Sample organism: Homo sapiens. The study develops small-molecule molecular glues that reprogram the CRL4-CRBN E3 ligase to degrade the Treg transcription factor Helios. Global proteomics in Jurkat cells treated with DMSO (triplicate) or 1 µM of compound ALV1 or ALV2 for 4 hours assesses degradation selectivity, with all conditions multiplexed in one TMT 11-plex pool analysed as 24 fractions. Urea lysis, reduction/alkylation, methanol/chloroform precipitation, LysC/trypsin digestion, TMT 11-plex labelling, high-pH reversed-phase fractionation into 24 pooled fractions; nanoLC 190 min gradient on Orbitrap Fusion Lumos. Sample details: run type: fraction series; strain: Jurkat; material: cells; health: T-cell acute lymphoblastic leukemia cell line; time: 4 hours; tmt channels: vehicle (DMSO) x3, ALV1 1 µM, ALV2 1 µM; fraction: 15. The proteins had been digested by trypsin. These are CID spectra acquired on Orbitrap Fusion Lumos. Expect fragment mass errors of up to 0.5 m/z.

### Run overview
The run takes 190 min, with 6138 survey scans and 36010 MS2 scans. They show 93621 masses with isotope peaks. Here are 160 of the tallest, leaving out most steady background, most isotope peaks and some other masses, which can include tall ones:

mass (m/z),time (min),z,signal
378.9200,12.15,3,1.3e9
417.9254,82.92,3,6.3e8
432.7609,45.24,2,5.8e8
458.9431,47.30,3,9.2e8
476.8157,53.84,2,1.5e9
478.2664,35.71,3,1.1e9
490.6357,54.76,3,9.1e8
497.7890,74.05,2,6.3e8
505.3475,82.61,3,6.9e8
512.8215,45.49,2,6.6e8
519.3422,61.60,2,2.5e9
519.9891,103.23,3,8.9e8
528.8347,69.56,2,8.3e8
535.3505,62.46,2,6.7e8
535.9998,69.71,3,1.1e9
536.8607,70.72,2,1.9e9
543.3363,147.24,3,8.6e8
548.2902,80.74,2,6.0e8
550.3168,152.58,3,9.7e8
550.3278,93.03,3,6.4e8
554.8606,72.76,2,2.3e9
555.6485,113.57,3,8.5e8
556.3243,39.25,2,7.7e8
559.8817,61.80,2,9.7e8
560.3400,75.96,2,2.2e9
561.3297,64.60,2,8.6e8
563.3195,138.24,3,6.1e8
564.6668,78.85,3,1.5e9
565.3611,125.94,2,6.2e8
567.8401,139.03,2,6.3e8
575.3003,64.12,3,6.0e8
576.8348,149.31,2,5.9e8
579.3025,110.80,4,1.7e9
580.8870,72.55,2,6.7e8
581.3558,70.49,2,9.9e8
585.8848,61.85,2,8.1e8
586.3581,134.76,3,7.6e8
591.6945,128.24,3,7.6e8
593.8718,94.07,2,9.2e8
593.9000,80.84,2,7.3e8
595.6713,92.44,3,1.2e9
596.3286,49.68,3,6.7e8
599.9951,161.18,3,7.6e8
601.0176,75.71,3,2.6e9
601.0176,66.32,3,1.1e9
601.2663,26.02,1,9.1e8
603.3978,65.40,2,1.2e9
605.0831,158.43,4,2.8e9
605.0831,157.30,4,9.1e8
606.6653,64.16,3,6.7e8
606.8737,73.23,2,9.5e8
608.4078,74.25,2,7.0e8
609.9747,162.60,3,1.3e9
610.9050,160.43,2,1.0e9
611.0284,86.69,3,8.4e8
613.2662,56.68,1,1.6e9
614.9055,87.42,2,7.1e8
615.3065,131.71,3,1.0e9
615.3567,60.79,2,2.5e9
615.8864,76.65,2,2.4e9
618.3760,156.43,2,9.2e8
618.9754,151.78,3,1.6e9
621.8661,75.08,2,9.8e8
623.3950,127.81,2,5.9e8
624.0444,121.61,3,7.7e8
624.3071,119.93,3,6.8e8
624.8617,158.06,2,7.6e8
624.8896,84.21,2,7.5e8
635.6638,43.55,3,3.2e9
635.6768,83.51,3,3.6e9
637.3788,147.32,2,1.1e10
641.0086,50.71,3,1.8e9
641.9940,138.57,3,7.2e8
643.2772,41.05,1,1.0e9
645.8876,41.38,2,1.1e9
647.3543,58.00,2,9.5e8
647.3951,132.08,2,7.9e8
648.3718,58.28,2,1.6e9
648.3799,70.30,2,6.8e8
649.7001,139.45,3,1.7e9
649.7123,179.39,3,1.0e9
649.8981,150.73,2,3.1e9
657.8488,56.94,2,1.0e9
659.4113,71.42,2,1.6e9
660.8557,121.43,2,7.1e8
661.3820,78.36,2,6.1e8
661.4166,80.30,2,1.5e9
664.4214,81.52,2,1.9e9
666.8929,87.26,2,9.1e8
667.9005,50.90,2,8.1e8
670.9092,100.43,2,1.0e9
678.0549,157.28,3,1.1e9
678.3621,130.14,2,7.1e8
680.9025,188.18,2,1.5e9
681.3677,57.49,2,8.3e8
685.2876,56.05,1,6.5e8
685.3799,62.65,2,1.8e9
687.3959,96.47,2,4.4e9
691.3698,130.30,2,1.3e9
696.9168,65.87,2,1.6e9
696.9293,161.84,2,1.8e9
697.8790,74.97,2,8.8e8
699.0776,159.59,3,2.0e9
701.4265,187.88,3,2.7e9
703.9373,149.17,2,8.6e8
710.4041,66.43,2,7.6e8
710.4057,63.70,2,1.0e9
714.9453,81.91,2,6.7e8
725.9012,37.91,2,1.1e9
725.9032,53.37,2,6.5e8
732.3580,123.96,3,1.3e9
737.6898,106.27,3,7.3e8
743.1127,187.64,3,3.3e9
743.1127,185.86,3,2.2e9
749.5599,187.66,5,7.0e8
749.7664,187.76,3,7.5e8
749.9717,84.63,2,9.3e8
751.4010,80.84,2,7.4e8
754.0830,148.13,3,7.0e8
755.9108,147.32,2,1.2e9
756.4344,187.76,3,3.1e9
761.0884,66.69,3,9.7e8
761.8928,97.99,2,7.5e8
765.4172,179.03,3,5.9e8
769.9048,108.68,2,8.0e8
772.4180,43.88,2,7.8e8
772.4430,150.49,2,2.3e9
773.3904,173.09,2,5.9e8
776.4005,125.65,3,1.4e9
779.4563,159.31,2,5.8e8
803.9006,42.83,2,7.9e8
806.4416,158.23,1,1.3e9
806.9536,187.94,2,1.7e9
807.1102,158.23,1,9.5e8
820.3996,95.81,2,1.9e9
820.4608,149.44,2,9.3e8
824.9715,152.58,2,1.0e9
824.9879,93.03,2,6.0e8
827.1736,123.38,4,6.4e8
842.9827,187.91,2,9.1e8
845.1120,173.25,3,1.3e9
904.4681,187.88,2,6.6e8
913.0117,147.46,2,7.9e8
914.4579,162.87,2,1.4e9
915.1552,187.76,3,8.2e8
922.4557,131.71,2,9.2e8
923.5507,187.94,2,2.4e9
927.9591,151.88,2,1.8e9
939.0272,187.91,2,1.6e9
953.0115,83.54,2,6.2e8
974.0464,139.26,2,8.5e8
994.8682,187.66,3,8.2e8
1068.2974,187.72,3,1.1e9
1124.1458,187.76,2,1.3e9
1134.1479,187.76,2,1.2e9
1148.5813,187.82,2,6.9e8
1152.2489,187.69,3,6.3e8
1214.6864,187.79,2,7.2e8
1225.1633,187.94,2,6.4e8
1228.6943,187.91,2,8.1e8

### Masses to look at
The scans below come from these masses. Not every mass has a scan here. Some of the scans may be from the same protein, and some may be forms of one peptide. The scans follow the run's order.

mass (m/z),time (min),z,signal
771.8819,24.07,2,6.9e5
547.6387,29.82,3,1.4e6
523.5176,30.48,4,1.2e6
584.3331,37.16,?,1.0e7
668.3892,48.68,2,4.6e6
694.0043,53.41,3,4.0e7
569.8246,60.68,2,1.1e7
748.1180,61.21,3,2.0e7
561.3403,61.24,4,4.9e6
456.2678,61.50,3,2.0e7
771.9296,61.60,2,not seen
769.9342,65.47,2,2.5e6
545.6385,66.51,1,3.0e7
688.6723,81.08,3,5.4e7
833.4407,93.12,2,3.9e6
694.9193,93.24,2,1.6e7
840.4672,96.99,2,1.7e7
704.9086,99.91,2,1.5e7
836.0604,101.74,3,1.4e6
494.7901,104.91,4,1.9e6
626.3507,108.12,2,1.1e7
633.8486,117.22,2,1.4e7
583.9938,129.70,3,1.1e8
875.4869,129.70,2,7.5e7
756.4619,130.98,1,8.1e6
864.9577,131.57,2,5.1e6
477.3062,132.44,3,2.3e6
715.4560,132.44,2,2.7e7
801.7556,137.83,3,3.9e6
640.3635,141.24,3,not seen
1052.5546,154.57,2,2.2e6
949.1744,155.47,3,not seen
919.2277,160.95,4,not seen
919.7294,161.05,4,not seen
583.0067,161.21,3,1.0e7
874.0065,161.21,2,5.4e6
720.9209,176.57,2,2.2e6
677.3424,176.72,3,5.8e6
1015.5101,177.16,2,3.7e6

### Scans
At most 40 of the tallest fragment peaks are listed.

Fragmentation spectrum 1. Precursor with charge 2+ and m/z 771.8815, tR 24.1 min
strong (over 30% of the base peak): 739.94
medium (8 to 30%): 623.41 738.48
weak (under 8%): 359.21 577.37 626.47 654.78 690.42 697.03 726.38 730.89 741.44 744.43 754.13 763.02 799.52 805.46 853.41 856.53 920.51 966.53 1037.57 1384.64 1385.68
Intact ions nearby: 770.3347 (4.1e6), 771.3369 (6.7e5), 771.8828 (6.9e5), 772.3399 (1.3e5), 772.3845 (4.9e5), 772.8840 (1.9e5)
Peak annotations: 623.41 (y3 +C(+57.02)SK(+229.16)) | 738.48 (y4 +D) | 853.41 (y5 +N(+0.98)) | 577.37 (b3 +(+229.16)-EM(+15.99)A) | 690.42 (b4 +I) | 805.46 (b5 +N(+0.98)) | 920.51 (b6 +D) | 763.02 (precursor-18^2)
Ranking:
- (+229.16)-EM(+15.99)AIN(+0.98)DC(+57.02)SK(+229.16) (high, 99%)

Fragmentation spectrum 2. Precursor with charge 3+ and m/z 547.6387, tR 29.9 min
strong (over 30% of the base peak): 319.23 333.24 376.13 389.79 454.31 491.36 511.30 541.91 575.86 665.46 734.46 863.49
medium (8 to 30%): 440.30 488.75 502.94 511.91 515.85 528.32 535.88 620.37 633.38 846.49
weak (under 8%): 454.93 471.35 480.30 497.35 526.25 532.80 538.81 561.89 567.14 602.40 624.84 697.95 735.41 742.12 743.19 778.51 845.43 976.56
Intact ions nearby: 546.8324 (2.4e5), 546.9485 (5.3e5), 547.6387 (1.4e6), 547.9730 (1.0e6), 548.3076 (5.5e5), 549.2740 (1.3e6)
Peak annotations: 376.13 (y1 +K(+229.16)) | 491.36 (y2 +D) | 620.37 (y3 +E) | 734.46 (y4 +N) | 863.49 (y5 +E) | 976.56 (y6 +L) | 488.75 (y6^2) | 471.35 (b2 +(+229.16)-LQ) | 528.32 (b3 +G) | 665.46 (b4 +H) | 333.24 (b4^2) | 778.51 (b5 +L) | 389.79 (b5^2) | 454.31 (b6^2 +E) | 511.30 (b7^2 +N) | 575.86 (b8^2 +E) | 633.38 (b9^2 +D) | 602.40 (y3-18) | 845.43 (y5-18) | 846.49 (y5-17) | 541.91 (precursor-18^3) | 735.41 (y4 13C)
Ranking:
- (+229.16)-LQGHLENEDK(+229.16) (high, 99%)

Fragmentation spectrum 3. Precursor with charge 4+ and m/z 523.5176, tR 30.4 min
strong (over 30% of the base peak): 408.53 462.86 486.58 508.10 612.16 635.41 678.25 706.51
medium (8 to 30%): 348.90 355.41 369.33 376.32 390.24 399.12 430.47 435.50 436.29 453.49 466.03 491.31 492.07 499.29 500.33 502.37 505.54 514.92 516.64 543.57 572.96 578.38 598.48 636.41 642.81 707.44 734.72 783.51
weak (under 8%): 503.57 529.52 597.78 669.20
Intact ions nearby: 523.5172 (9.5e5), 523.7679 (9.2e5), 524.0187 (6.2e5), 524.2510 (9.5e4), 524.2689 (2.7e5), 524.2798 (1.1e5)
Peak annotations: 376.32 (y1 +K(+229.16)) | 491.31 (y2 +D) | 578.38 (y3 +S) | 635.41 (y4 +G) | 706.51 (y5 +A) | 435.50 (y6^2 +Y) | 642.81 (y9^2 +NYH) | 678.25 (y10^2 +A) | 734.72 (y11^2 +L) | 390.24 (b1 +(+229.16)-C(+57.02)) | 369.33 (b4^2 +HPL) | 543.57 (b7^2 +ANY) | 612.16 (b8^2 +H) | 408.53 (b8^3) | 462.86 (b9^3 +Y) | 486.58 (b10^3 +A) | 499.29 (a2) | 636.41 (y4 13C) | 707.44 (y5 13C)
Ranking:
- (+229.16)-C(+57.02)HPLANYHYAGSDK(+229.16) (high, 99%)

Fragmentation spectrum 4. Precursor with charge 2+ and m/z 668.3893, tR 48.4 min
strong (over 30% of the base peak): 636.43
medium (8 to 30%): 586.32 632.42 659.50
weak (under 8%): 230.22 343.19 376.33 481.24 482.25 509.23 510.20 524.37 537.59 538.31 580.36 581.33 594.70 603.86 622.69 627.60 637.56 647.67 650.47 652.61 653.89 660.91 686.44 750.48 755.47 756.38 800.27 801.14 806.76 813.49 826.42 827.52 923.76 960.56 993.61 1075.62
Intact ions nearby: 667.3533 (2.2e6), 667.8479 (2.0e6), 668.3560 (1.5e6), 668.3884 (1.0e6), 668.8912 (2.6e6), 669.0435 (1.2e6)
Peak annotations: 636.43 (y3 +IM(+15.99)K(+229.16)) | 750.48 (y4 +N) | 586.32 (b3 +(+229.16)-LQD) | 659.50 (precursor-18^2) | 637.56 (y3 13C)
Ranking:
- (+229.16)-LQDNIM(+15.99)K(+229.16) (fairly high, 90%)

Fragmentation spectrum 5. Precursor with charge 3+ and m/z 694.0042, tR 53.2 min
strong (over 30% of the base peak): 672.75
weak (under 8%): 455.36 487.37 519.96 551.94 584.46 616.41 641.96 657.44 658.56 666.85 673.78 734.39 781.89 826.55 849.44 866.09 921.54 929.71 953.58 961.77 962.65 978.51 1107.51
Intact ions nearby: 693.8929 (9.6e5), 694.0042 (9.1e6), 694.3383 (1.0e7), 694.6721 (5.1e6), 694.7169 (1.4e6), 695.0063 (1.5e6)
Peak annotations: 551.94 (y8^2) | 616.41 (y9^2 +E) | 734.39 (b5) | 849.44 (b6 +D) | 978.51 (b7 +E) | 1107.51 (b8 +E) | 781.89 (b11^2 +WLR) | 953.58 (b14^2 +PVM(+15.99))
Ranking:
- (+229.16)-SSSQDDEEWLRPVM(+15.99)R (fairly high, 90%)

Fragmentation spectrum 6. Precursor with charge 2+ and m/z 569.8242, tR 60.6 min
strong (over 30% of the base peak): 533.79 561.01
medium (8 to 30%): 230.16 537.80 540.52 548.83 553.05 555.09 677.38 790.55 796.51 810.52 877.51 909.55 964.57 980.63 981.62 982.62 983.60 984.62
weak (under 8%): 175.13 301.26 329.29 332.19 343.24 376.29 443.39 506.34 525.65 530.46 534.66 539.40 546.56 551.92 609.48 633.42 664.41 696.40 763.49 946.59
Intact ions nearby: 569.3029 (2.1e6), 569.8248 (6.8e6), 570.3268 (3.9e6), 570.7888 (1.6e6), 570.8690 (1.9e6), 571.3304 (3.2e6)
Peak annotations: 175.13 (y1 +R) | 609.48 (y5) | 696.40 (y6 +S) | 810.52 (y7 +N) | 329.29 (b1 +(+229.16)-V) | 443.39 (b2 +N) | 530.46 (b3 +S) | 677.38 (b4 +F) | 790.55 (b5 +L) | 877.51 (b6 +S) | 964.57 (b7 +S) | 332.19 (y3-17) | 946.59 (b7-18) | 301.26 (a1) | 561.01 (precursor-18^2)
Ranking:
- (+229.16)-VNSFLSSR (high, 99%)

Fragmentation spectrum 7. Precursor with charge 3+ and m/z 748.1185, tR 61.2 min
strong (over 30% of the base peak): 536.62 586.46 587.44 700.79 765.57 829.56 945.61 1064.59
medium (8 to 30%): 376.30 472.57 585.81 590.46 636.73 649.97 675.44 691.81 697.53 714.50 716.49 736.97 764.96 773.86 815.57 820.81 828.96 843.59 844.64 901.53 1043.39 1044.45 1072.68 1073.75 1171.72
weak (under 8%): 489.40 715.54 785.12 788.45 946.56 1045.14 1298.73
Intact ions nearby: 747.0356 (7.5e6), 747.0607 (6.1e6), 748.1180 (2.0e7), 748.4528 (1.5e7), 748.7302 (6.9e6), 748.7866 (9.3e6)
Peak annotations: 376.30 (y1 +K(+229.16)) | 489.40 (y2 +L) | 586.46 (y3 +P) | 714.50 (y4 +Q) | 843.59 (y5 +E) | 1072.68 (y7 +TQ) | 1171.72 (y8 +V) | 472.57 (b4^2) | 585.81 (b6^2 +QV) | 636.73 (b7^2 +T) | 700.79 (b8^2 +Q) | 764.96 (b9^2 +E) | 697.53 (y4-17) | 536.62 (b5^2 or y7^2) | 828.96 (b10^2 or y12^2) | 844.64 (y5 13C)
Ranking:
- (+229.16)-K(+229.16)LNEQVTQEQPLK(+229.16) (high, 99%)

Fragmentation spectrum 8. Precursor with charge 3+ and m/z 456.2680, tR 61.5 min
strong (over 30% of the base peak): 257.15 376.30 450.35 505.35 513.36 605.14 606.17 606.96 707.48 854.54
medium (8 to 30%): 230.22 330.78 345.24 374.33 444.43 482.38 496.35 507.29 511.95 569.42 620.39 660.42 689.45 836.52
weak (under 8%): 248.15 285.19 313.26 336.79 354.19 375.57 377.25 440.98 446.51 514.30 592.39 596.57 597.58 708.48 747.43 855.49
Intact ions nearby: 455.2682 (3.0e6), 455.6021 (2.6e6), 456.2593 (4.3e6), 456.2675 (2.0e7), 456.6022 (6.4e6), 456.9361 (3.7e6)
Peak annotations: 376.30 (y1 +K(+229.16)) | 513.36 (y2 +H) | 257.15 (y2^2) | 660.42 (y3 +F) | 330.78 (y3^2) | 747.43 (y4 +S) | 374.33 (y4^2) | 507.29 (b2 +(+229.16)-YN) | 620.39 (b3 +I) | 707.48 (b4 +S) | 354.19 (b4^2) | 854.54 (b5 +F) | 689.45 (b4-18) | 345.24 (b4-18^2) | 836.52 (b5-18) | 592.39 (a3) | 496.35 (b6^2 or y2-17) | 450.35 (precursor-18^3) | 377.25 (y1 13C) | 514.30 (y2 13C) | 708.48 (b4 13C) | 855.49 (b5 13C)
Ranking:
- (+229.16)-YNISFHK(+229.16) (high, 99%)

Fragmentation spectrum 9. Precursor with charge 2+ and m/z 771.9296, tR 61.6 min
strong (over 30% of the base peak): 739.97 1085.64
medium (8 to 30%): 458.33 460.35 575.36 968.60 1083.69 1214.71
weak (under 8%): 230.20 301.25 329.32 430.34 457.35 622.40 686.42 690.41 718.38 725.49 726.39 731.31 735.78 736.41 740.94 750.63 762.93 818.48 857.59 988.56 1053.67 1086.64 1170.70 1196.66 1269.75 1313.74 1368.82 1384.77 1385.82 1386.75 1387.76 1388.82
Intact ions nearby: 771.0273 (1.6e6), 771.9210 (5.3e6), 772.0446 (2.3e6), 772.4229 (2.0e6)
Peak annotations: 686.42 (y6) | 1214.71 (y11) | 329.32 (b1 +(+229.16)-V) | 457.35 (b2 +Q) | 857.59 (b6) | 1053.67 (b8 +PV) | 1368.82 (b11 +PM(+15.99)A) | 1196.66 (y11-18) | 301.25 (a1) | 1269.75 (a10) | 762.93 (precursor-18^2)
Ranking:
- (+229.16)-VQLTGEPVPM(+15.99)AR (fairly high, 90%)

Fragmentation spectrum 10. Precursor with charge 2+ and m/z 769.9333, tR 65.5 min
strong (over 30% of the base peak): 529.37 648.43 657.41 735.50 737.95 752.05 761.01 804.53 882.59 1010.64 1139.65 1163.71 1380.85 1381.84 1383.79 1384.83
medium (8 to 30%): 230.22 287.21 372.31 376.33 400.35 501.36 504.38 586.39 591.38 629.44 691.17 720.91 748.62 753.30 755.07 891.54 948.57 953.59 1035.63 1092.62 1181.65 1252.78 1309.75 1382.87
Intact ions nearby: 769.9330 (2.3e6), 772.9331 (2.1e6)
Peak annotations: 376.33 (y1 +K(+229.16)) | 504.38 (y3 +GA) | 591.38 (y4 +S) | 648.43 (y5 +G) | 735.50 (y6 +S) | 882.59 (y7 +F) | 953.59 (y8 +A) | 1010.64 (y9 +G) | 1139.65 (y10 +E) | 1252.78 (y11 +I) | 287.21 (b1 +(+229.16)-G) | 400.35 (b2 +I) | 529.37 (b3 +E) | 586.39 (b4 +G) | 657.41 (b5 +A) | 804.53 (b6 +F) | 891.54 (b7 +S) | 948.57 (b8 +G) | 1035.63 (b9 +S) | 1092.62 (b10 +G) | 1163.71 (b11 +A) | 372.31 (a2) | 501.36 (a3) | 629.44 (a5) | 761.01 (precursor-18^2)
Ranking:
- (+229.16)-GIEGAFSGSGAK(+229.16) (high, 99%)

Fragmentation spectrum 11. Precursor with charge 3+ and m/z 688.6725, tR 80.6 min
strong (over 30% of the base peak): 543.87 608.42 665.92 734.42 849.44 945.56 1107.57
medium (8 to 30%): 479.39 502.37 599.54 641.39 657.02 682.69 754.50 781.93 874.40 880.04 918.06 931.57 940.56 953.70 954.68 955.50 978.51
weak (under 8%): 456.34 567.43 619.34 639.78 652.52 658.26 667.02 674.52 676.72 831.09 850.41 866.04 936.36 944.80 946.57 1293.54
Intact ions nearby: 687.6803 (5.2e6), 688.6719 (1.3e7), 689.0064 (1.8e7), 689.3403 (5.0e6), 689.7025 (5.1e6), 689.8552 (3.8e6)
Compared with scan 5, this peptide measures about 16.00 Da lighter. Recurring here: that scan's b5, b6, b7, b8 and b11^2. Moved by the same mass, divided by the ion's charge: that scan's b14^2 to 945.56, y8^2 to 543.87, y9^2 to 608.42.
Peak annotations: 502.37 (y4) | 479.39 (y7^2 +WLR) | 543.87 (y8^2 +E) | 608.42 (y9^2 +E) | 665.92 (y10^2 +D) | 831.09 (y13^2 +SQD) | 874.40 (y14^2 +S) | 619.34 (b4) | 734.42 (b5 +D) | 849.44 (b6 +D) | 978.51 (b7 +E) | 1107.57 (b8 +E) | 1293.54 (b9 +W) | 781.93 (b11^2 +LR) | 880.04 (b13^2 +PV) | 945.56 (b14^2 +M) | 641.39 (y5-17) | 754.50 (y6-17) | 940.56 (y7-17) | 599.54 (y9-18^2) | 657.02 (y10-18^2) | 682.69 (precursor-18^3) | 850.41 (b6 13C)
Ranking:
- (+229.16)-SSSQDDEEWLRPVMR (high, 99%)

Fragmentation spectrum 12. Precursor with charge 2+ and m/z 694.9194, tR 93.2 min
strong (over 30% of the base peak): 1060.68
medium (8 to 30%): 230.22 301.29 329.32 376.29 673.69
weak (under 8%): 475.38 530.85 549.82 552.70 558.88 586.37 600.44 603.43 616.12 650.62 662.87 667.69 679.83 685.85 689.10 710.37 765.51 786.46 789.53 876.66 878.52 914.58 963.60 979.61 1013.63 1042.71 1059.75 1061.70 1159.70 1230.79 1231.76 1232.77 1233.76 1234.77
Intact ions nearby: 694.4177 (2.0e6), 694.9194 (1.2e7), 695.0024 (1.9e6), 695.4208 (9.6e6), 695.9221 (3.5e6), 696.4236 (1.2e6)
Peak annotations: 376.29 (y1 +K(+229.16)) | 475.38 (y2 +V) | 603.43 (y3 +Q) | 789.53 (y4 +W) | 876.66 (y5 +S) | 963.60 (y6 +S) | 1060.68 (y7 +P) | 530.85 (y7^2) | 329.32 (b1 +(+229.16)-V) | 600.44 (b4 +PSS) | 786.46 (b5 +W) | 914.58 (b6 +Q) | 1013.63 (b7 +V) | 301.29 (a1) | 1061.70 (y7 13C)
Ranking:
- (+229.16)-VPSSWQVK(+229.16) (high, 99%)

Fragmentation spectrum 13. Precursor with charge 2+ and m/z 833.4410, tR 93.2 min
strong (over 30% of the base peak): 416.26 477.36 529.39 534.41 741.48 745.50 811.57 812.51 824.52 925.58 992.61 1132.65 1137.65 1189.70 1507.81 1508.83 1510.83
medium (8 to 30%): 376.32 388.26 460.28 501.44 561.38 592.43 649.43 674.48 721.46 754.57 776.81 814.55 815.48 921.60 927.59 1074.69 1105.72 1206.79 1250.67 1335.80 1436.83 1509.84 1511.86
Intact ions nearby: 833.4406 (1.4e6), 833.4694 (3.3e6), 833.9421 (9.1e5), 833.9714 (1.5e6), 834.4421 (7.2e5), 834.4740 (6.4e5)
Peak annotations: 376.32 (y1 +K(+229.16)) | 477.36 (y2 +T) | 534.41 (y3 +G) | 649.43 (y4 +D) | 925.58 (y6 +FQ(+0.98)) | 1137.65 (y8 +PD) | 1250.67 (y9 +L) | 416.26 (b2 +(+229.16)-GE) | 529.39 (b3 +L) | 741.48 (b5 +PD) | 1132.65 (b8 +FQ(+0.98)D) | 1189.70 (b9 +G) | 460.28 (y2-17) | 388.26 (a2) | 501.44 (a3) | 824.52 (precursor-18^2)
Ranking:
- (+229.16)-GELPDFQ(+0.98)DGTK(+229.16) (fairly high, 95%)

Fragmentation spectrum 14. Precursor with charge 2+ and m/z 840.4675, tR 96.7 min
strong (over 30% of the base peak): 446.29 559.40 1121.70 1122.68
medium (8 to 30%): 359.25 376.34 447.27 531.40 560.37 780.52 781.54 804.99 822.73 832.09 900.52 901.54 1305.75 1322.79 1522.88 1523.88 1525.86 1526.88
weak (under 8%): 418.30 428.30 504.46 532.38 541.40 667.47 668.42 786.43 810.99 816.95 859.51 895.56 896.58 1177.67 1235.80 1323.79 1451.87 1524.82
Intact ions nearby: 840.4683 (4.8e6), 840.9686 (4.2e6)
Peak annotations: 376.34 (y1 +K(+229.16)) | 504.46 (y2 +Q) | 667.47 (y3 +Y) | 780.52 (y4 +L) | 895.56 (y5 +D) | 1121.70 (y7 +PE) | 359.25 (b1 +(+229.16)-E) | 446.29 (b2 +S) | 559.40 (b3 +I) | 900.52 (b6 +PED) | 428.30 (b2-18) | 541.40 (b3-18) | 418.30 (a2) | 531.40 (a3) | 447.27 (b2 13C)
Ranking:
- (+229.16)-ESIPEDLYQK(+229.16) (high, 99%)

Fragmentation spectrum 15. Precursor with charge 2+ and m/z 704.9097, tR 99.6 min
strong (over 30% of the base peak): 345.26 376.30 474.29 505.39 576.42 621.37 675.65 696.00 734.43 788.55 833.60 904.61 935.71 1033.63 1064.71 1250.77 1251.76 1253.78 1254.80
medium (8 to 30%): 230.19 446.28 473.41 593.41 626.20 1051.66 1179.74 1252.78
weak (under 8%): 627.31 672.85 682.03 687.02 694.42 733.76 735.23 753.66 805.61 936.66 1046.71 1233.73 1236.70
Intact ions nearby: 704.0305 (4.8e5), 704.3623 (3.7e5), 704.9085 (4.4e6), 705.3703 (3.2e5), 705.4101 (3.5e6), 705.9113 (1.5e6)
Peak annotations: 376.30 (y1 +K(+229.16)) | 505.39 (y2 +E) | 576.42 (y3 +A) | 675.65 (y4 +V) | 788.55 (y5 +L) | 935.71 (y6 +F) | 1064.71 (y7 +E) | 345.26 (b1 +(+229.16)-D) | 474.29 (b2 +E) | 621.37 (b3 +F) | 734.43 (b4 +L) | 833.60 (b5 +V) | 904.61 (b6 +A) | 1033.63 (b7 +E) | 1046.71 (y7-18) | 446.28 (a2) | 593.41 (a3) | 805.61 (a5) | 696.00 (precursor-18^2) | 735.23 (b4 13C) | 936.66 (y6 13C)
Ranking:
- (+229.16)-DEFLVAEK(+229.16) (high, 99%)

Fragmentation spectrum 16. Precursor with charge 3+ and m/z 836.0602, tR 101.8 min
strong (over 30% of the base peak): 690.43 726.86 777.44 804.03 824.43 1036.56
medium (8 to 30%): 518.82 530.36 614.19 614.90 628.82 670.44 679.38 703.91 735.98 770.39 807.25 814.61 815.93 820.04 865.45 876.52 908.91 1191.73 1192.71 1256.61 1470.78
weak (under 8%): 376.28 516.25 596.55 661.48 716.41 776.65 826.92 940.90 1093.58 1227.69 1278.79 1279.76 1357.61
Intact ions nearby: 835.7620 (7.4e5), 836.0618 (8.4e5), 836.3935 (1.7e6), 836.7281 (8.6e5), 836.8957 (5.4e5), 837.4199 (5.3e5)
Peak annotations: 376.28 (y1 +K(+229.16)) | 530.36 (y3 +D(-18.01)G) | 690.43 (y4 +C(+57.02)) | 777.44 (y5 +S) | 876.52 (y6 +V) | 1036.56 (y7 +C(+57.02)) | 518.82 (y7^2) | 661.48 (b4) | 824.43 (b5 +Y) | 1093.58 (b8 +PGD) | 1256.61 (b9 +Y) | 628.82 (b9^2) | 1357.61 (b10 +T) | 679.38 (b10^2) | 1470.78 (b11 +L) | 735.98 (b11^2) | 815.93 (b12^2 +C(+57.02)) | 865.45 (b13^2 +V) | 908.91 (b14^2 +S) | 670.44 (b10-18^2) | 726.86 (b11-18^2)
Ranking:
- (+229.16)-ESTNYPGDYTLC(+57.02)VSC(+57.02)D(-18.01)GK(+229.16) (fairly high, 90%)

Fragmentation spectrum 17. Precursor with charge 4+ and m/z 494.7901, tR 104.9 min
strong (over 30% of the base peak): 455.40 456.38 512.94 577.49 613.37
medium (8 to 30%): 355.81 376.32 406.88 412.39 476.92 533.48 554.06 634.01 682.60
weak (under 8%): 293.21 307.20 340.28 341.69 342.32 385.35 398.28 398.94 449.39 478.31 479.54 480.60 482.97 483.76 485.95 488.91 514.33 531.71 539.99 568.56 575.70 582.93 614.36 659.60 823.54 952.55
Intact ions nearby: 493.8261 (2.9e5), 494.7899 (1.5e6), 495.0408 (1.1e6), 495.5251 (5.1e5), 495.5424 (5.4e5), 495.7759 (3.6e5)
Peak annotations: 376.32 (y1 +K(+229.16)) | 406.88 (y5^2) | 512.94 (y7^2 +LV) | 577.49 (y8^2 +E) | 634.01 (y9^2 +L) | 682.60 (y10^2 +P) | 455.40 (y10^3) | 385.35 (b3 +VRE) | 514.33 (b4 +E) | 613.37 (b5 +V) | 355.81 (b6^2 +P) | 823.54 (b7 +L) | 412.39 (b7^2) | 952.55 (b8 +E) | 476.92 (b8^2) | 533.48 (b9^2 +L) | 582.93 (b10^2 +V) | 614.36 (b5 13C)
Ranking:
- VREEVPLELVEAHVK(+229.16) (high, 99%)

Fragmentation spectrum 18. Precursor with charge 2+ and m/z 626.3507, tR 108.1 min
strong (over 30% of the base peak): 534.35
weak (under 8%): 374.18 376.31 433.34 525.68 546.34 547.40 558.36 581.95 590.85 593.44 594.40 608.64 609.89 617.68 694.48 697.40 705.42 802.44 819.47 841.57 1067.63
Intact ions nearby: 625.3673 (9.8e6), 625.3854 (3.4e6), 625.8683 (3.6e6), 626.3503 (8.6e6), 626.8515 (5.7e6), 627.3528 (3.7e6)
Peak annotations: 376.31 (y1 +K(+229.16)) | 433.34 (y2 +G) | 547.40 (y3 +N) | 694.48 (y4 +F) | 841.57 (y5 +F) | 1067.63 (y7 +PE) | 534.35 (y7^2) | 590.85 (y8^2 +L) | 558.36 (b5) | 705.42 (b6 +F) | 819.47 (b7 +N) | 802.44 (b7-17)
Ranking:
- ALPEFFNGK(+229.16) (high, 99%)

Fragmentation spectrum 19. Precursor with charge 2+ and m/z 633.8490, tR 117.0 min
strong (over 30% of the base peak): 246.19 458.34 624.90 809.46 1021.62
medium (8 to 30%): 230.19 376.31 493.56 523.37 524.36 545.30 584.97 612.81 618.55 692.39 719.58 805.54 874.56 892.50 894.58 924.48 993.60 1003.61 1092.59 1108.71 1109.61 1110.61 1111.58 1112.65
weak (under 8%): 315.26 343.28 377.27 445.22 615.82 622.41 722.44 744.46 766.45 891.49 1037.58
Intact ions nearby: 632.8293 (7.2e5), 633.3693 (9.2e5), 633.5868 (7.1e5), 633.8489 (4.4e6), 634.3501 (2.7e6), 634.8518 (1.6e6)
Peak annotations: 246.19 (y2 +AR) | 722.44 (y6) | 809.46 (y7 +S) | 924.48 (y8 +D) | 343.28 (b1 +(+229.16)-L) | 458.34 (b2 +D) | 545.30 (b3 +S) | 692.39 (b4 +F) | 805.54 (b5 +L) | 892.50 (b6 +S) | 1021.62 (b7 +E) | 1092.59 (b8 +A) | 445.22 (y4-17) | 874.56 (b6-18) | 1003.61 (b7-18) | 315.26 (a1) | 993.60 (a7) | 624.90 (precursor-18^2)
Ranking:
- (+229.16)-LDSFLSEAR (high, 99%)

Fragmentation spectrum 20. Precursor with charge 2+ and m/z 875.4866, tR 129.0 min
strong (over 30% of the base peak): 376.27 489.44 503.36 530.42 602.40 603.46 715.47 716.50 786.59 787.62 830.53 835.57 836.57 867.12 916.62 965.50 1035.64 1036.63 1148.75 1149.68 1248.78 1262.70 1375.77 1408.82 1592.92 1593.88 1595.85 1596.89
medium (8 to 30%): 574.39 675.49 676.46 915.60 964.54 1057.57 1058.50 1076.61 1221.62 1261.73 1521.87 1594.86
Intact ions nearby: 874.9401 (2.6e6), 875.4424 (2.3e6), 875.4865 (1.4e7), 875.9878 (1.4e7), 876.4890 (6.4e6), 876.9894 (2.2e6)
Peak annotations: 376.27 (y1 +K(+229.16)) | 489.44 (y2 +L) | 675.49 (y4 +GE) | 835.57 (y5 +C(+57.02)) | 964.54 (y6 +E) | 1035.64 (y7 +A) | 1148.75 (y8 +I) | 503.36 (b2 +(+229.16)-LC(+57.02)) | 602.40 (b3 +V) | 715.47 (b4 +I) | 786.59 (b5 +A) | 915.60 (b6 +E) | 1261.73 (b9 +C(+57.02)GE) | 1057.57 (b7-18) | 574.39 (a3)
Ranking:
- (+229.16)-LC(+57.02)VIAEC(+57.02)GELK(+229.16) (high, 99%)

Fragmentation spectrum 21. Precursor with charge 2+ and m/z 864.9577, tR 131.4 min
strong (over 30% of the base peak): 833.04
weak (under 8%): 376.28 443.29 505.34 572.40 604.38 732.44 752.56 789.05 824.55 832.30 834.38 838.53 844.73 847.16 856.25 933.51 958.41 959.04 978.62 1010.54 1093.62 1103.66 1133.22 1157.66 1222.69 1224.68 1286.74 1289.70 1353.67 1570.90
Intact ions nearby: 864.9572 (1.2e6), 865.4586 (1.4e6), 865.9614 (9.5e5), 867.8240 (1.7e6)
Peak annotations: 376.28 (y1 +K(+229.16)) | 505.34 (y2 +E) | 732.44 (y4 +NI) | 443.29 (b2 +(+229.16)-NV) | 572.40 (b3 +E) | 1353.67 (b9) | 856.25 (precursor-18^2)
Ranking:
- (+229.16)-NVEM(+15.99)FMNIEK(+229.16) (medium, 70%)
- (+229.16)-NVEMFM(+15.99)NIEK(+229.16) (very low, 15%)
The peaks do not settle the modification site.

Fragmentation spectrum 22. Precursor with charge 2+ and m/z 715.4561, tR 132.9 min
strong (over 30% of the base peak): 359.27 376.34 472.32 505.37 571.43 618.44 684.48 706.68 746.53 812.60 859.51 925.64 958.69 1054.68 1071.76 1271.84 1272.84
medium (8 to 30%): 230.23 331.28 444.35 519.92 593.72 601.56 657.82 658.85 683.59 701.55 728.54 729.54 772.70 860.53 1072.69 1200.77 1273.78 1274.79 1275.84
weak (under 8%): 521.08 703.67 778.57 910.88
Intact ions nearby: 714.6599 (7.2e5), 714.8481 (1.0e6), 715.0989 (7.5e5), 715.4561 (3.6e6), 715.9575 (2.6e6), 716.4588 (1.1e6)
Peak annotations: 376.34 (y1 +K(+229.16)) | 505.37 (y2 +E) | 618.44 (y3 +L) | 746.53 (y4 +Q) | 859.51 (y5 +L) | 958.69 (y6 +V) | 1071.76 (y7 +I) | 359.27 (b1 +(+229.16)-E) | 472.32 (b2 +I) | 571.43 (b3 +V) | 684.48 (b4 +L) | 812.60 (b5 +Q) | 925.64 (b6 +L) | 1054.68 (b7 +E) | 728.54 (y4-18) | 331.28 (a1) | 444.35 (a2) | 706.68 (precursor-18^2) | 860.53 (y5 13C) | 1072.69 (y7 13C)
Ranking:
- (+229.16)-EIVLQLEK(+229.16) (high, 99%)

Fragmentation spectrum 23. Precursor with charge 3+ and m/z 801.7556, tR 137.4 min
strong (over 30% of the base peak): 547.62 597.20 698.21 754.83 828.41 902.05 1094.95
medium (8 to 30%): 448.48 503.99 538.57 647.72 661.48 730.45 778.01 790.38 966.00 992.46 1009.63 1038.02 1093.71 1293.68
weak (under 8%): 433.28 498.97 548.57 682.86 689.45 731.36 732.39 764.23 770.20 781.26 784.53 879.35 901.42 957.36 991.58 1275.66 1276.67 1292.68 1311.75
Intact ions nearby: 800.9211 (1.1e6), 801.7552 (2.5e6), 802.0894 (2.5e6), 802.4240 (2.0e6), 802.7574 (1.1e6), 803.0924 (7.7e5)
Peak annotations: 433.28 (y2 +GK(+229.16)) | 661.48 (y4 +LD) | 448.48 (y6^2 +PH) | 498.97 (y7^2 +T) | 1093.71 (y8 +P) | 547.62 (y8^2) | 1293.68 (y10 +TV) | 647.72 (y10^2) | 698.21 (y11^2 +T) | 828.41 (y13^2 +FI) | 901.42 (y14^2 +F) | 966.00 (y15^2 +Q) | 1038.02 (y17^2 +GS) | 1094.95 (y18^2 +N) | 730.45 (y18^3) | 1009.63 (b9) | 732.39 (b7-17) | 879.35 (b8-17) | 991.58 (b9-18) | 992.46 (b9-17) | 1292.68 (b12-18) | 597.20 (y9^2 or b11-18^2) | 754.83 (y12^2 or b14^2)
Ranking:
- NTNGSQFFITTVPTPHLDGK(+229.16) (high, 99%)

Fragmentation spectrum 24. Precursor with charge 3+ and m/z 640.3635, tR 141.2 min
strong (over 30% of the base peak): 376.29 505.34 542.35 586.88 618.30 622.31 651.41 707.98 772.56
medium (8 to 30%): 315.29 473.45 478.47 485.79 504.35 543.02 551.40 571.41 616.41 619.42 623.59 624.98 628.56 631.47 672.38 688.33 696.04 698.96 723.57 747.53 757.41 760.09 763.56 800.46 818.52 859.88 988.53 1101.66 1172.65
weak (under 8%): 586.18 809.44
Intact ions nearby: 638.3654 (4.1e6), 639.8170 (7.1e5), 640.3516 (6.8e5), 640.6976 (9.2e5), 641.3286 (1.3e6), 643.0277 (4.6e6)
Peak annotations: 376.29 (y1 +K(+229.16)) | 505.34 (y2 +E) | 747.53 (y4 +EL) | 818.52 (y5 +A) | 571.41 (b3 +(+229.16)-DII) | 800.46 (b5 +NN(+0.98)) | 988.53 (b7 +TS) | 1101.66 (b8 +L) | 1172.65 (b9 +A) | 586.88 (b9^2) | 651.41 (b10^2 +E) | 707.98 (b11^2 +L) | 772.56 (b12^2 +E) | 485.79 (b7-18^2) | 542.35 (b8-18^2) | 698.96 (b11-18^2) | 763.56 (b12-18^2) | 551.40 (b8^2 or y8-18^2) | 618.30 (y3 or y9^2)
Ranking:
- (+229.16)-DIINN(+0.98)TSLAELEK(+229.16) (low, 55%)
- (+229.16)-DIIN(+0.98)NTSLAELEK(+229.16) (low, 45%)
The peaks do not settle the modification site.

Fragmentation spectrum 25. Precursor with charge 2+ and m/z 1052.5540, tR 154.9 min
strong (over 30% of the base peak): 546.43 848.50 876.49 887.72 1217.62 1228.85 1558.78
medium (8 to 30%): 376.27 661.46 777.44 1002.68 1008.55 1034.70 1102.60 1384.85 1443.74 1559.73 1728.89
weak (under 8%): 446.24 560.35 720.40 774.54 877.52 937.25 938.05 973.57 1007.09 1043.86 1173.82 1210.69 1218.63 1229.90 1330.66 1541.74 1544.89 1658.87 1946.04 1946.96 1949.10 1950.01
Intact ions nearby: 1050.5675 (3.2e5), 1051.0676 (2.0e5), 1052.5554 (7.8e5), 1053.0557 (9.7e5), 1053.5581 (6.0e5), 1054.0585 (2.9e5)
Peak annotations: 376.27 (y1 +K(+229.16)) | 546.43 (y3 +GL) | 661.46 (y4 +N(+0.98)) | 774.54 (y5 +L) | 887.72 (y6 +L) | 1002.68 (y7 +D) | 1228.85 (y9 +PE) | 1384.85 (y11 +GV) | 1544.89 (y12 +C(+57.02)) | 1658.87 (y13 +N) | 446.24 (b2 +(+229.16)-SE) | 560.35 (b3 +N) | 720.40 (b4 +C(+57.02)) | 777.44 (b5 +G) | 876.49 (b6 +V) | 973.57 (b7 +P) | 1102.60 (b8 +E) | 1217.62 (b9 +D) | 1330.66 (b10 +L) | 1443.74 (b11 +L) | 1558.78 (b12 +N(+0.98)) | 1728.89 (b14 +GL) | 1210.69 (y9-18) | 1541.74 (b12-17) | 848.50 (a6) | 1043.86 (precursor-18^2) | 877.52 (b6 13C) | 1218.63 (b9 13C) | 1229.90 (y9 13C) | 1559.73 (b12 13C)
Ranking:
- (+229.16)-SENC(+57.02)GVPEDLLN(+0.98)GLK(+229.16) (high, 99%)

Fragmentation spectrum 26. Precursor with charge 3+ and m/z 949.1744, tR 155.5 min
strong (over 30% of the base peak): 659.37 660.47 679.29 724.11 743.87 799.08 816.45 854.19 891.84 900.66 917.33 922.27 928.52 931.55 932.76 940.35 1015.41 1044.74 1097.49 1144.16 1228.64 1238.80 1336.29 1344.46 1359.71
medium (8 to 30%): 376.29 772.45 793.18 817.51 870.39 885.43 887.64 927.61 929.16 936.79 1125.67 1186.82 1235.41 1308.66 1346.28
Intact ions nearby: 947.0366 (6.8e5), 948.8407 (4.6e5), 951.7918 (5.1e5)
Peak annotations: 816.45 (y7) | 931.55 (y8 +D) | 1359.71 (y11 +Q(+0.98)WL) | 1228.64 (y19^2) | 743.87 (b9^2) | 1015.41 (b13^2) | 1144.16 (b15^2 +EQ) | 1336.29 (b19^2) | 793.18 (y13-18^2) | 1235.41 (b17-18^2) | 1044.74 (y9 or b5) | 817.51 (y7 13C)
Ranking:
- (+229.16)-C(+57.02)PSLK(+229.16)QAQDQ(+0.98)WLDEQLSIAR (very low, 35%)
- (+229.16)-C(+57.02)PSLK(+229.16)QAQDQWLDEQLSIAR isolated at M+1 (very low, 15%)
- (+229.16)-NRTESLTRQNYFWLFPGAFLR (very low, 10%)

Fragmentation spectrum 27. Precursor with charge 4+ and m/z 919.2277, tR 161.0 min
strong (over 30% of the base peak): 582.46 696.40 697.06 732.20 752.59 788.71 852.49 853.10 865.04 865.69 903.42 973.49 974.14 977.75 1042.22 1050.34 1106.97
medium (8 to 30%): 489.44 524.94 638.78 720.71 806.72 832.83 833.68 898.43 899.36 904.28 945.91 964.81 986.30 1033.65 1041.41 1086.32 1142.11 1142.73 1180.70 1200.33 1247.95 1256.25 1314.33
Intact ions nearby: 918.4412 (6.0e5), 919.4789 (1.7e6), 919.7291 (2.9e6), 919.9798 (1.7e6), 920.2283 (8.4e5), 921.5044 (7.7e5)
Peak annotations: 489.44 (y2 +LK(+229.16)) | 1033.65 (y6) | 1180.70 (y7 +F) | 752.59 (y10^2 +PLI) | 865.04 (y12^2 +PQ) | 986.30 (y14^2 +QN) | 1050.34 (y15^2 +Q) | 1106.97 (y16^2 +L) | 1142.11 (y17^2 +A) | 1256.25 (y19^2 +LD) | 524.94 (b8^2) | 582.46 (b9^2 +D) | 638.78 (b10^2 +L) | 696.40 (b11^2 +D) | 852.49 (b14^2 +ALQ) | 973.49 (b16^2 +QN) | 1086.32 (b18^2 +PQ) | 1247.95 (b21^2 or y19-17^2)
Ranking:
- (+229.16)-EHSSLGHADLDALQQNPQPLIFHMEM(+15.99)LK(+229.16) (low, 55%)
- (+229.16)-EHSSLGHADLDALQQNPQPLIFHM(+15.99)EMLK(+229.16) (low, 40%)
The peaks do not settle the modification site.

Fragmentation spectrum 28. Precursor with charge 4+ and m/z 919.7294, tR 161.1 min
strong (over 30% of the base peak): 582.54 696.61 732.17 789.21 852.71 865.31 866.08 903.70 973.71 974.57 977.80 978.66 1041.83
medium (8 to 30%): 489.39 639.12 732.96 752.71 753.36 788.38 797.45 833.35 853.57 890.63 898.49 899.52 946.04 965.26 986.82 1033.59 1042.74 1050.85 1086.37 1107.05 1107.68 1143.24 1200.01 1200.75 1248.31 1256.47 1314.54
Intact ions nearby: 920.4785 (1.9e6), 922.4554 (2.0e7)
Peak annotations: 489.39 (y2 +LK(+229.16)) | 1033.59 (y6) | 752.71 (y10^2) | 865.31 (y12^2 +PQ) | 1107.05 (y16^2) | 1200.01 (y18^2 +DA) | 1256.47 (y19^2 +L) | 582.54 (b9^2) | 639.12 (b10^2 +L) | 696.61 (b11^2 +D) | 788.38 (b13^2 +AL) | 852.71 (b14^2 +Q) | 973.71 (b16^2 +QN) | 1086.37 (b18^2 +PQ)
Ranking:
- (+229.16)-EHSSLGHADLDALQQNPQPLIFHMEM(+15.99)LK(+229.16) isolated at M+2 (low, 50%)
- (+229.16)-EHSSLGHADLDALQQNPQPLIFHM(+15.99)EMLK(+229.16) isolated at M+2 (very low, 35%)
The peaks do not settle the modification site.

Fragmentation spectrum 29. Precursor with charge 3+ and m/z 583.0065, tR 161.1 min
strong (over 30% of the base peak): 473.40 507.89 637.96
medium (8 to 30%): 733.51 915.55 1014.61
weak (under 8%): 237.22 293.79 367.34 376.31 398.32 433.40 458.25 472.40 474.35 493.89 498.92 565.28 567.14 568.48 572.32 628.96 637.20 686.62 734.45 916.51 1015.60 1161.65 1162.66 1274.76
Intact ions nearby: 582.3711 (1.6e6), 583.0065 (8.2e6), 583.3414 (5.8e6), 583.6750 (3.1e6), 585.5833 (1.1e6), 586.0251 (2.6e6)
Peak annotations: 376.31 (y1 +K(+229.16)) | 473.40 (y2 +P) | 237.22 (y2^2) | 293.79 (y3^2 +L) | 733.51 (y4 +F) | 398.32 (b2 +(+229.16)-PA) | 915.55 (b7) | 458.25 (b7^2) | 1014.61 (b8 +V) | 507.89 (b8^2) | 1161.65 (b9 +F) | 1274.76 (b10 +L) | 637.96 (b10^2) | 734.45 (y4 13C) | 916.51 (b7 13C) | 1015.60 (b8 13C) | 1162.66 (b9 13C)
Ranking:
- (+229.16)-PASSLDDVFLPK(+229.16) (high, 99%)

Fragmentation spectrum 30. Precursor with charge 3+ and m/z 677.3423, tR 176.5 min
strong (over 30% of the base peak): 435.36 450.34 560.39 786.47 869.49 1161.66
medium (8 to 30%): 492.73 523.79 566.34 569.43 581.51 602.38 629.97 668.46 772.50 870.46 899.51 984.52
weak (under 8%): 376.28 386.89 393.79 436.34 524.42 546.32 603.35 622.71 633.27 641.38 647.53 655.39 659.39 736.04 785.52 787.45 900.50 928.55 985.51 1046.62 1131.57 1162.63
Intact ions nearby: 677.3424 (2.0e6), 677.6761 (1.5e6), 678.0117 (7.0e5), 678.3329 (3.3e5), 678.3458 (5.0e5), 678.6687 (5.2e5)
Peak annotations: 546.32 (y4) | 772.50 (y6 +PE) | 386.89 (y6^2) | 869.49 (y7 +P) | 435.36 (y7^2) | 984.52 (y8 +D) | 492.73 (y8^2) | 1131.57 (y9 +F) | 566.34 (y9^2) | 736.04 (y12^2 +PEI) | 560.39 (b3 +(+229.16)-C(+57.02)GL) | 786.47 (b5 +PE) | 899.51 (b6 +I) | 450.34 (b6^2) | 1046.62 (b7 +F) | 523.79 (b7^2) | 1161.66 (b8 +D) | 581.51 (b8^2) | 629.97 (b9^2 +P) | 928.55 (b14^2) | 787.45 (b5 13C) | 870.46 (y7 13C) | 900.50 (b6 13C) | 985.51 (y8 13C) | 1162.63 (b8 13C)
Ranking:
- (+229.16)-C(+57.02)GLPEIFDPPEELER (high, 99%)

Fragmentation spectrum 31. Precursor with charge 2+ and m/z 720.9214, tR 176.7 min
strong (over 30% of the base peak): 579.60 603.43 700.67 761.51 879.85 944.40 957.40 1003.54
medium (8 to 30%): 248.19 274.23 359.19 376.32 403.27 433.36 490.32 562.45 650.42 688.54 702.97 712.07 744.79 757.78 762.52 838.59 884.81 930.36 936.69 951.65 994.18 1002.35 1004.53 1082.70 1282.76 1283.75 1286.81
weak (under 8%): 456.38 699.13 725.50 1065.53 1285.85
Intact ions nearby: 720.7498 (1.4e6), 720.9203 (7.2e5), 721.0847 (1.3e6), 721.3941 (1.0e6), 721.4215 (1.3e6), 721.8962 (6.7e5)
Peak annotations: 376.32 (y1 +K(+229.16)) | 562.45 (y2 +W) | 725.50 (y3 +Y) | 838.59 (y4 +L) | 951.65 (y5 +L) | 1082.70 (y6 +M) | 359.19 (b1 +(+229.16)-E) | 490.32 (b2 +M) | 603.43 (b3 +L) | 688.54 (a4) | 712.07 (precursor-18^2)
Ranking:
- (+229.16)-EMLLYWK(+229.16) (high, 99%)

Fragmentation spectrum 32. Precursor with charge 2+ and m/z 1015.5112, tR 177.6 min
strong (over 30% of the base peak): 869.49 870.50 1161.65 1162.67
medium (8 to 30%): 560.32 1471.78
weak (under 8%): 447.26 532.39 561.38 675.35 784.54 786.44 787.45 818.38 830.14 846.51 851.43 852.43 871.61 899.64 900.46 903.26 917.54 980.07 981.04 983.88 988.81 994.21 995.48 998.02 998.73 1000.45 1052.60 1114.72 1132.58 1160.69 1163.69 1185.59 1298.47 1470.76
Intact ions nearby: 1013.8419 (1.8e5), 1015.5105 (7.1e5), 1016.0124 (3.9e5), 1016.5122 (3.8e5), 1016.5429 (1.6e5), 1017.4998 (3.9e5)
The same neutral mass as scan 30, at another charge. The peaks in common include scan 30's b3, b5, b6, b8 and y7.
Peak annotations: 675.35 (y5) | 869.49 (y7 +PP) | 1470.76 (y12) | 447.26 (b2 +(+229.16)-C(+57.02)G) | 560.32 (b3 +L) | 786.44 (b5 +PE) | 899.64 (b6 +I) | 1161.65 (b8 +FD) | 851.43 (y7-18) | 852.43 (y7-17) | 532.39 (a3) | 561.38 (b3 13C) | 787.45 (b5 13C) | 900.46 (b6 13C)
Ranking:
- (+229.16)-C(+57.02)GLPEIFDPPEELER (fairly high, 90%)

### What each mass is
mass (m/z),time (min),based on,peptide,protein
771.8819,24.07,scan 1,(+229.16)-EM(+15.99)AIN(+0.98)DC(+57.02)SK(+229.16),TTC1
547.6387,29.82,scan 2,(+229.16)-LQGHLENEDK(+229.16),HLCS
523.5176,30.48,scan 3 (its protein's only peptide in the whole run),(+229.16)-C(+57.02)HPLANYHYAGSDK(+229.16),TRERF1 (rests on one peptide)
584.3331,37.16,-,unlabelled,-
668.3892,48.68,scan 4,(+229.16)-LQDNIM(+15.99)K(+229.16),ZNF318
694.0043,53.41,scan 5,(+229.16)-SSSQDDEEWLRPVM(+15.99)R,SMARCC1
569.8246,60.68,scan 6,(+229.16)-VNSFLSSR,FAM193B
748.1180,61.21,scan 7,(+229.16)-K(+229.16)LNEQVTQEQPLK(+229.16),PDCD11
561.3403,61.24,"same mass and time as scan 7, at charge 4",(+229.16)-K(+229.16)LNEQVTQEQPLK(+229.16),PDCD11
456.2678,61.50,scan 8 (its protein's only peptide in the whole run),(+229.16)-YNISFHK(+229.16),CHST11 (rests on one peptide)
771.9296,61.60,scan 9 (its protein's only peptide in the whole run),(+229.16)-VQLTGEPVPM(+15.99)AR,PVR (rests on one peptide)
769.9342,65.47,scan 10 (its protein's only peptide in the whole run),(+229.16)-GIEGAFSGSGAK(+229.16),CNDP2 (rests on one peptide)
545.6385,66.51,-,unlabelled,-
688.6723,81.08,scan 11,(+229.16)-SSSQDDEEWLRPVMR,SMARCC1
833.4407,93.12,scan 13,(+229.16)-GELPDFQ(+0.98)DGTK(+229.16),AIP
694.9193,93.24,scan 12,(+229.16)-VPSSWQVK(+229.16),SLFN5
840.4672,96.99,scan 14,(+229.16)-ESIPEDLYQK(+229.16),HLCS
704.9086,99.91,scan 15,(+229.16)-DEFLVAEK(+229.16),TUBGCP3
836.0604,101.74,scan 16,(+229.16)-ESTNYPGDYTLC(+57.02)VSC(+57.02)D(-18.01)GK(+229.16),CSK
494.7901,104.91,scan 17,VREEVPLELVEAHVK(+229.16),SMARCC1
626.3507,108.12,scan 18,ALPEFFNGK(+229.16),SMARCC1 (or a close relative)
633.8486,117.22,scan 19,(+229.16)-LDSFLSEAR,ZNF318
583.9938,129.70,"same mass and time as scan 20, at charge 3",(+229.16)-LC(+57.02)VIAEC(+57.02)GELK(+229.16),PPID
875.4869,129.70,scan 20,(+229.16)-LC(+57.02)VIAEC(+57.02)GELK(+229.16),PPID
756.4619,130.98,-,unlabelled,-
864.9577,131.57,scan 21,(+229.16)-NVEM(+15.99)FMNIEK(+229.16) (site uncertain),SMARCC1
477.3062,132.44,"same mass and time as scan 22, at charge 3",(+229.16)-EIVLQLEK(+229.16),CENPH
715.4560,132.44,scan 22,(+229.16)-EIVLQLEK(+229.16),CENPH
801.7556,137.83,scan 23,NTNGSQFFITTVPTPHLDGK(+229.16),PPID
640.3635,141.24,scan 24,(+229.16)-DIINN(+0.98)TSLAELEK(+229.16) (site uncertain),PARN
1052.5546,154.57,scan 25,(+229.16)-SENC(+57.02)GVPEDLLN(+0.98)GLK(+229.16),TTC1
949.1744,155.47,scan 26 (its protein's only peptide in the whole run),(+229.16)-C(+57.02)PSLK(+229.16)QAQDQ(+0.98)WLDEQLSIAR (only a guess),"CPPED1, if the peptide is right (rests on one peptide)"
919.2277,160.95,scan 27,(+229.16)-EHSSLGHADLDALQQNPQPLIFHMEM(+15.99)LK(+229.16) (site uncertain),AIP
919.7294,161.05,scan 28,(+229.16)-EHSSLGHADLDALQQNPQPLIFHMEM(+15.99)LK(+229.16) isolated at M+2 (site uncertain),AIP
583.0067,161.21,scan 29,(+229.16)-PASSLDDVFLPK(+229.16),FAM193B
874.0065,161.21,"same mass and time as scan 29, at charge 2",(+229.16)-PASSLDDVFLPK(+229.16),FAM193B
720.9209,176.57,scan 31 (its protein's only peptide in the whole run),(+229.16)-EMLLYWK(+229.16),INO80 (rests on one peptide)
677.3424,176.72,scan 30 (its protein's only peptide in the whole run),(+229.16)-C(+57.02)GLPEIFDPPEELER,SIRT6 (rests on one peptide)
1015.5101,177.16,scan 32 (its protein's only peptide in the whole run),(+229.16)-C(+57.02)GLPEIFDPPEELER,SIRT6 (rests on one peptide)

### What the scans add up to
- Scans 1 and 25: 2 peptides of Tetratricopeptide repeat protein 1 (TTC1, Q99614). These scans cover residues 5-19 and 172-180 of its 292 residues.
- Scans 2 and 14: 2 peptides of Biotin--protein ligase (HLCS, P50747). These scans cover residues 223-232 and 303-312 of its 726 residues.
- Scans 4 and 19: 2 peptides of Zinc finger protein 318 (ZNF318, Q5VUA4). These scans cover residues 948-954 and 1867-1875 of its 2279 residues.
- Scans 5, 11, 17, 18 and 21: 4 peptides of SWI/SNF complex subunit SMARCC1 (SMARCC1, Q92922). These scans cover residues 148-157, 210-224, 470-478 and 725-739 of its 1105 residues. 1 of the peptides could also come from a close relative.
- Scans 6 and 29: 2 peptides of Protein FAM193B (FAM193B, Q96PV7). These scans cover residues 547-554 and 841-852 of its 902 residues.
- Scans 13, 27 and 28: 2 peptides of AH receptor-interacting protein (AIP, O00170). These scans cover residues 23-33 and 129-156 of its 330 residues.
- Scans 20 and 23: 2 peptides of Peptidyl-prolyl cis-trans isomerase D (PPID, Q08752). These scans cover residues 126-145 and 175-185 of its 370 residues.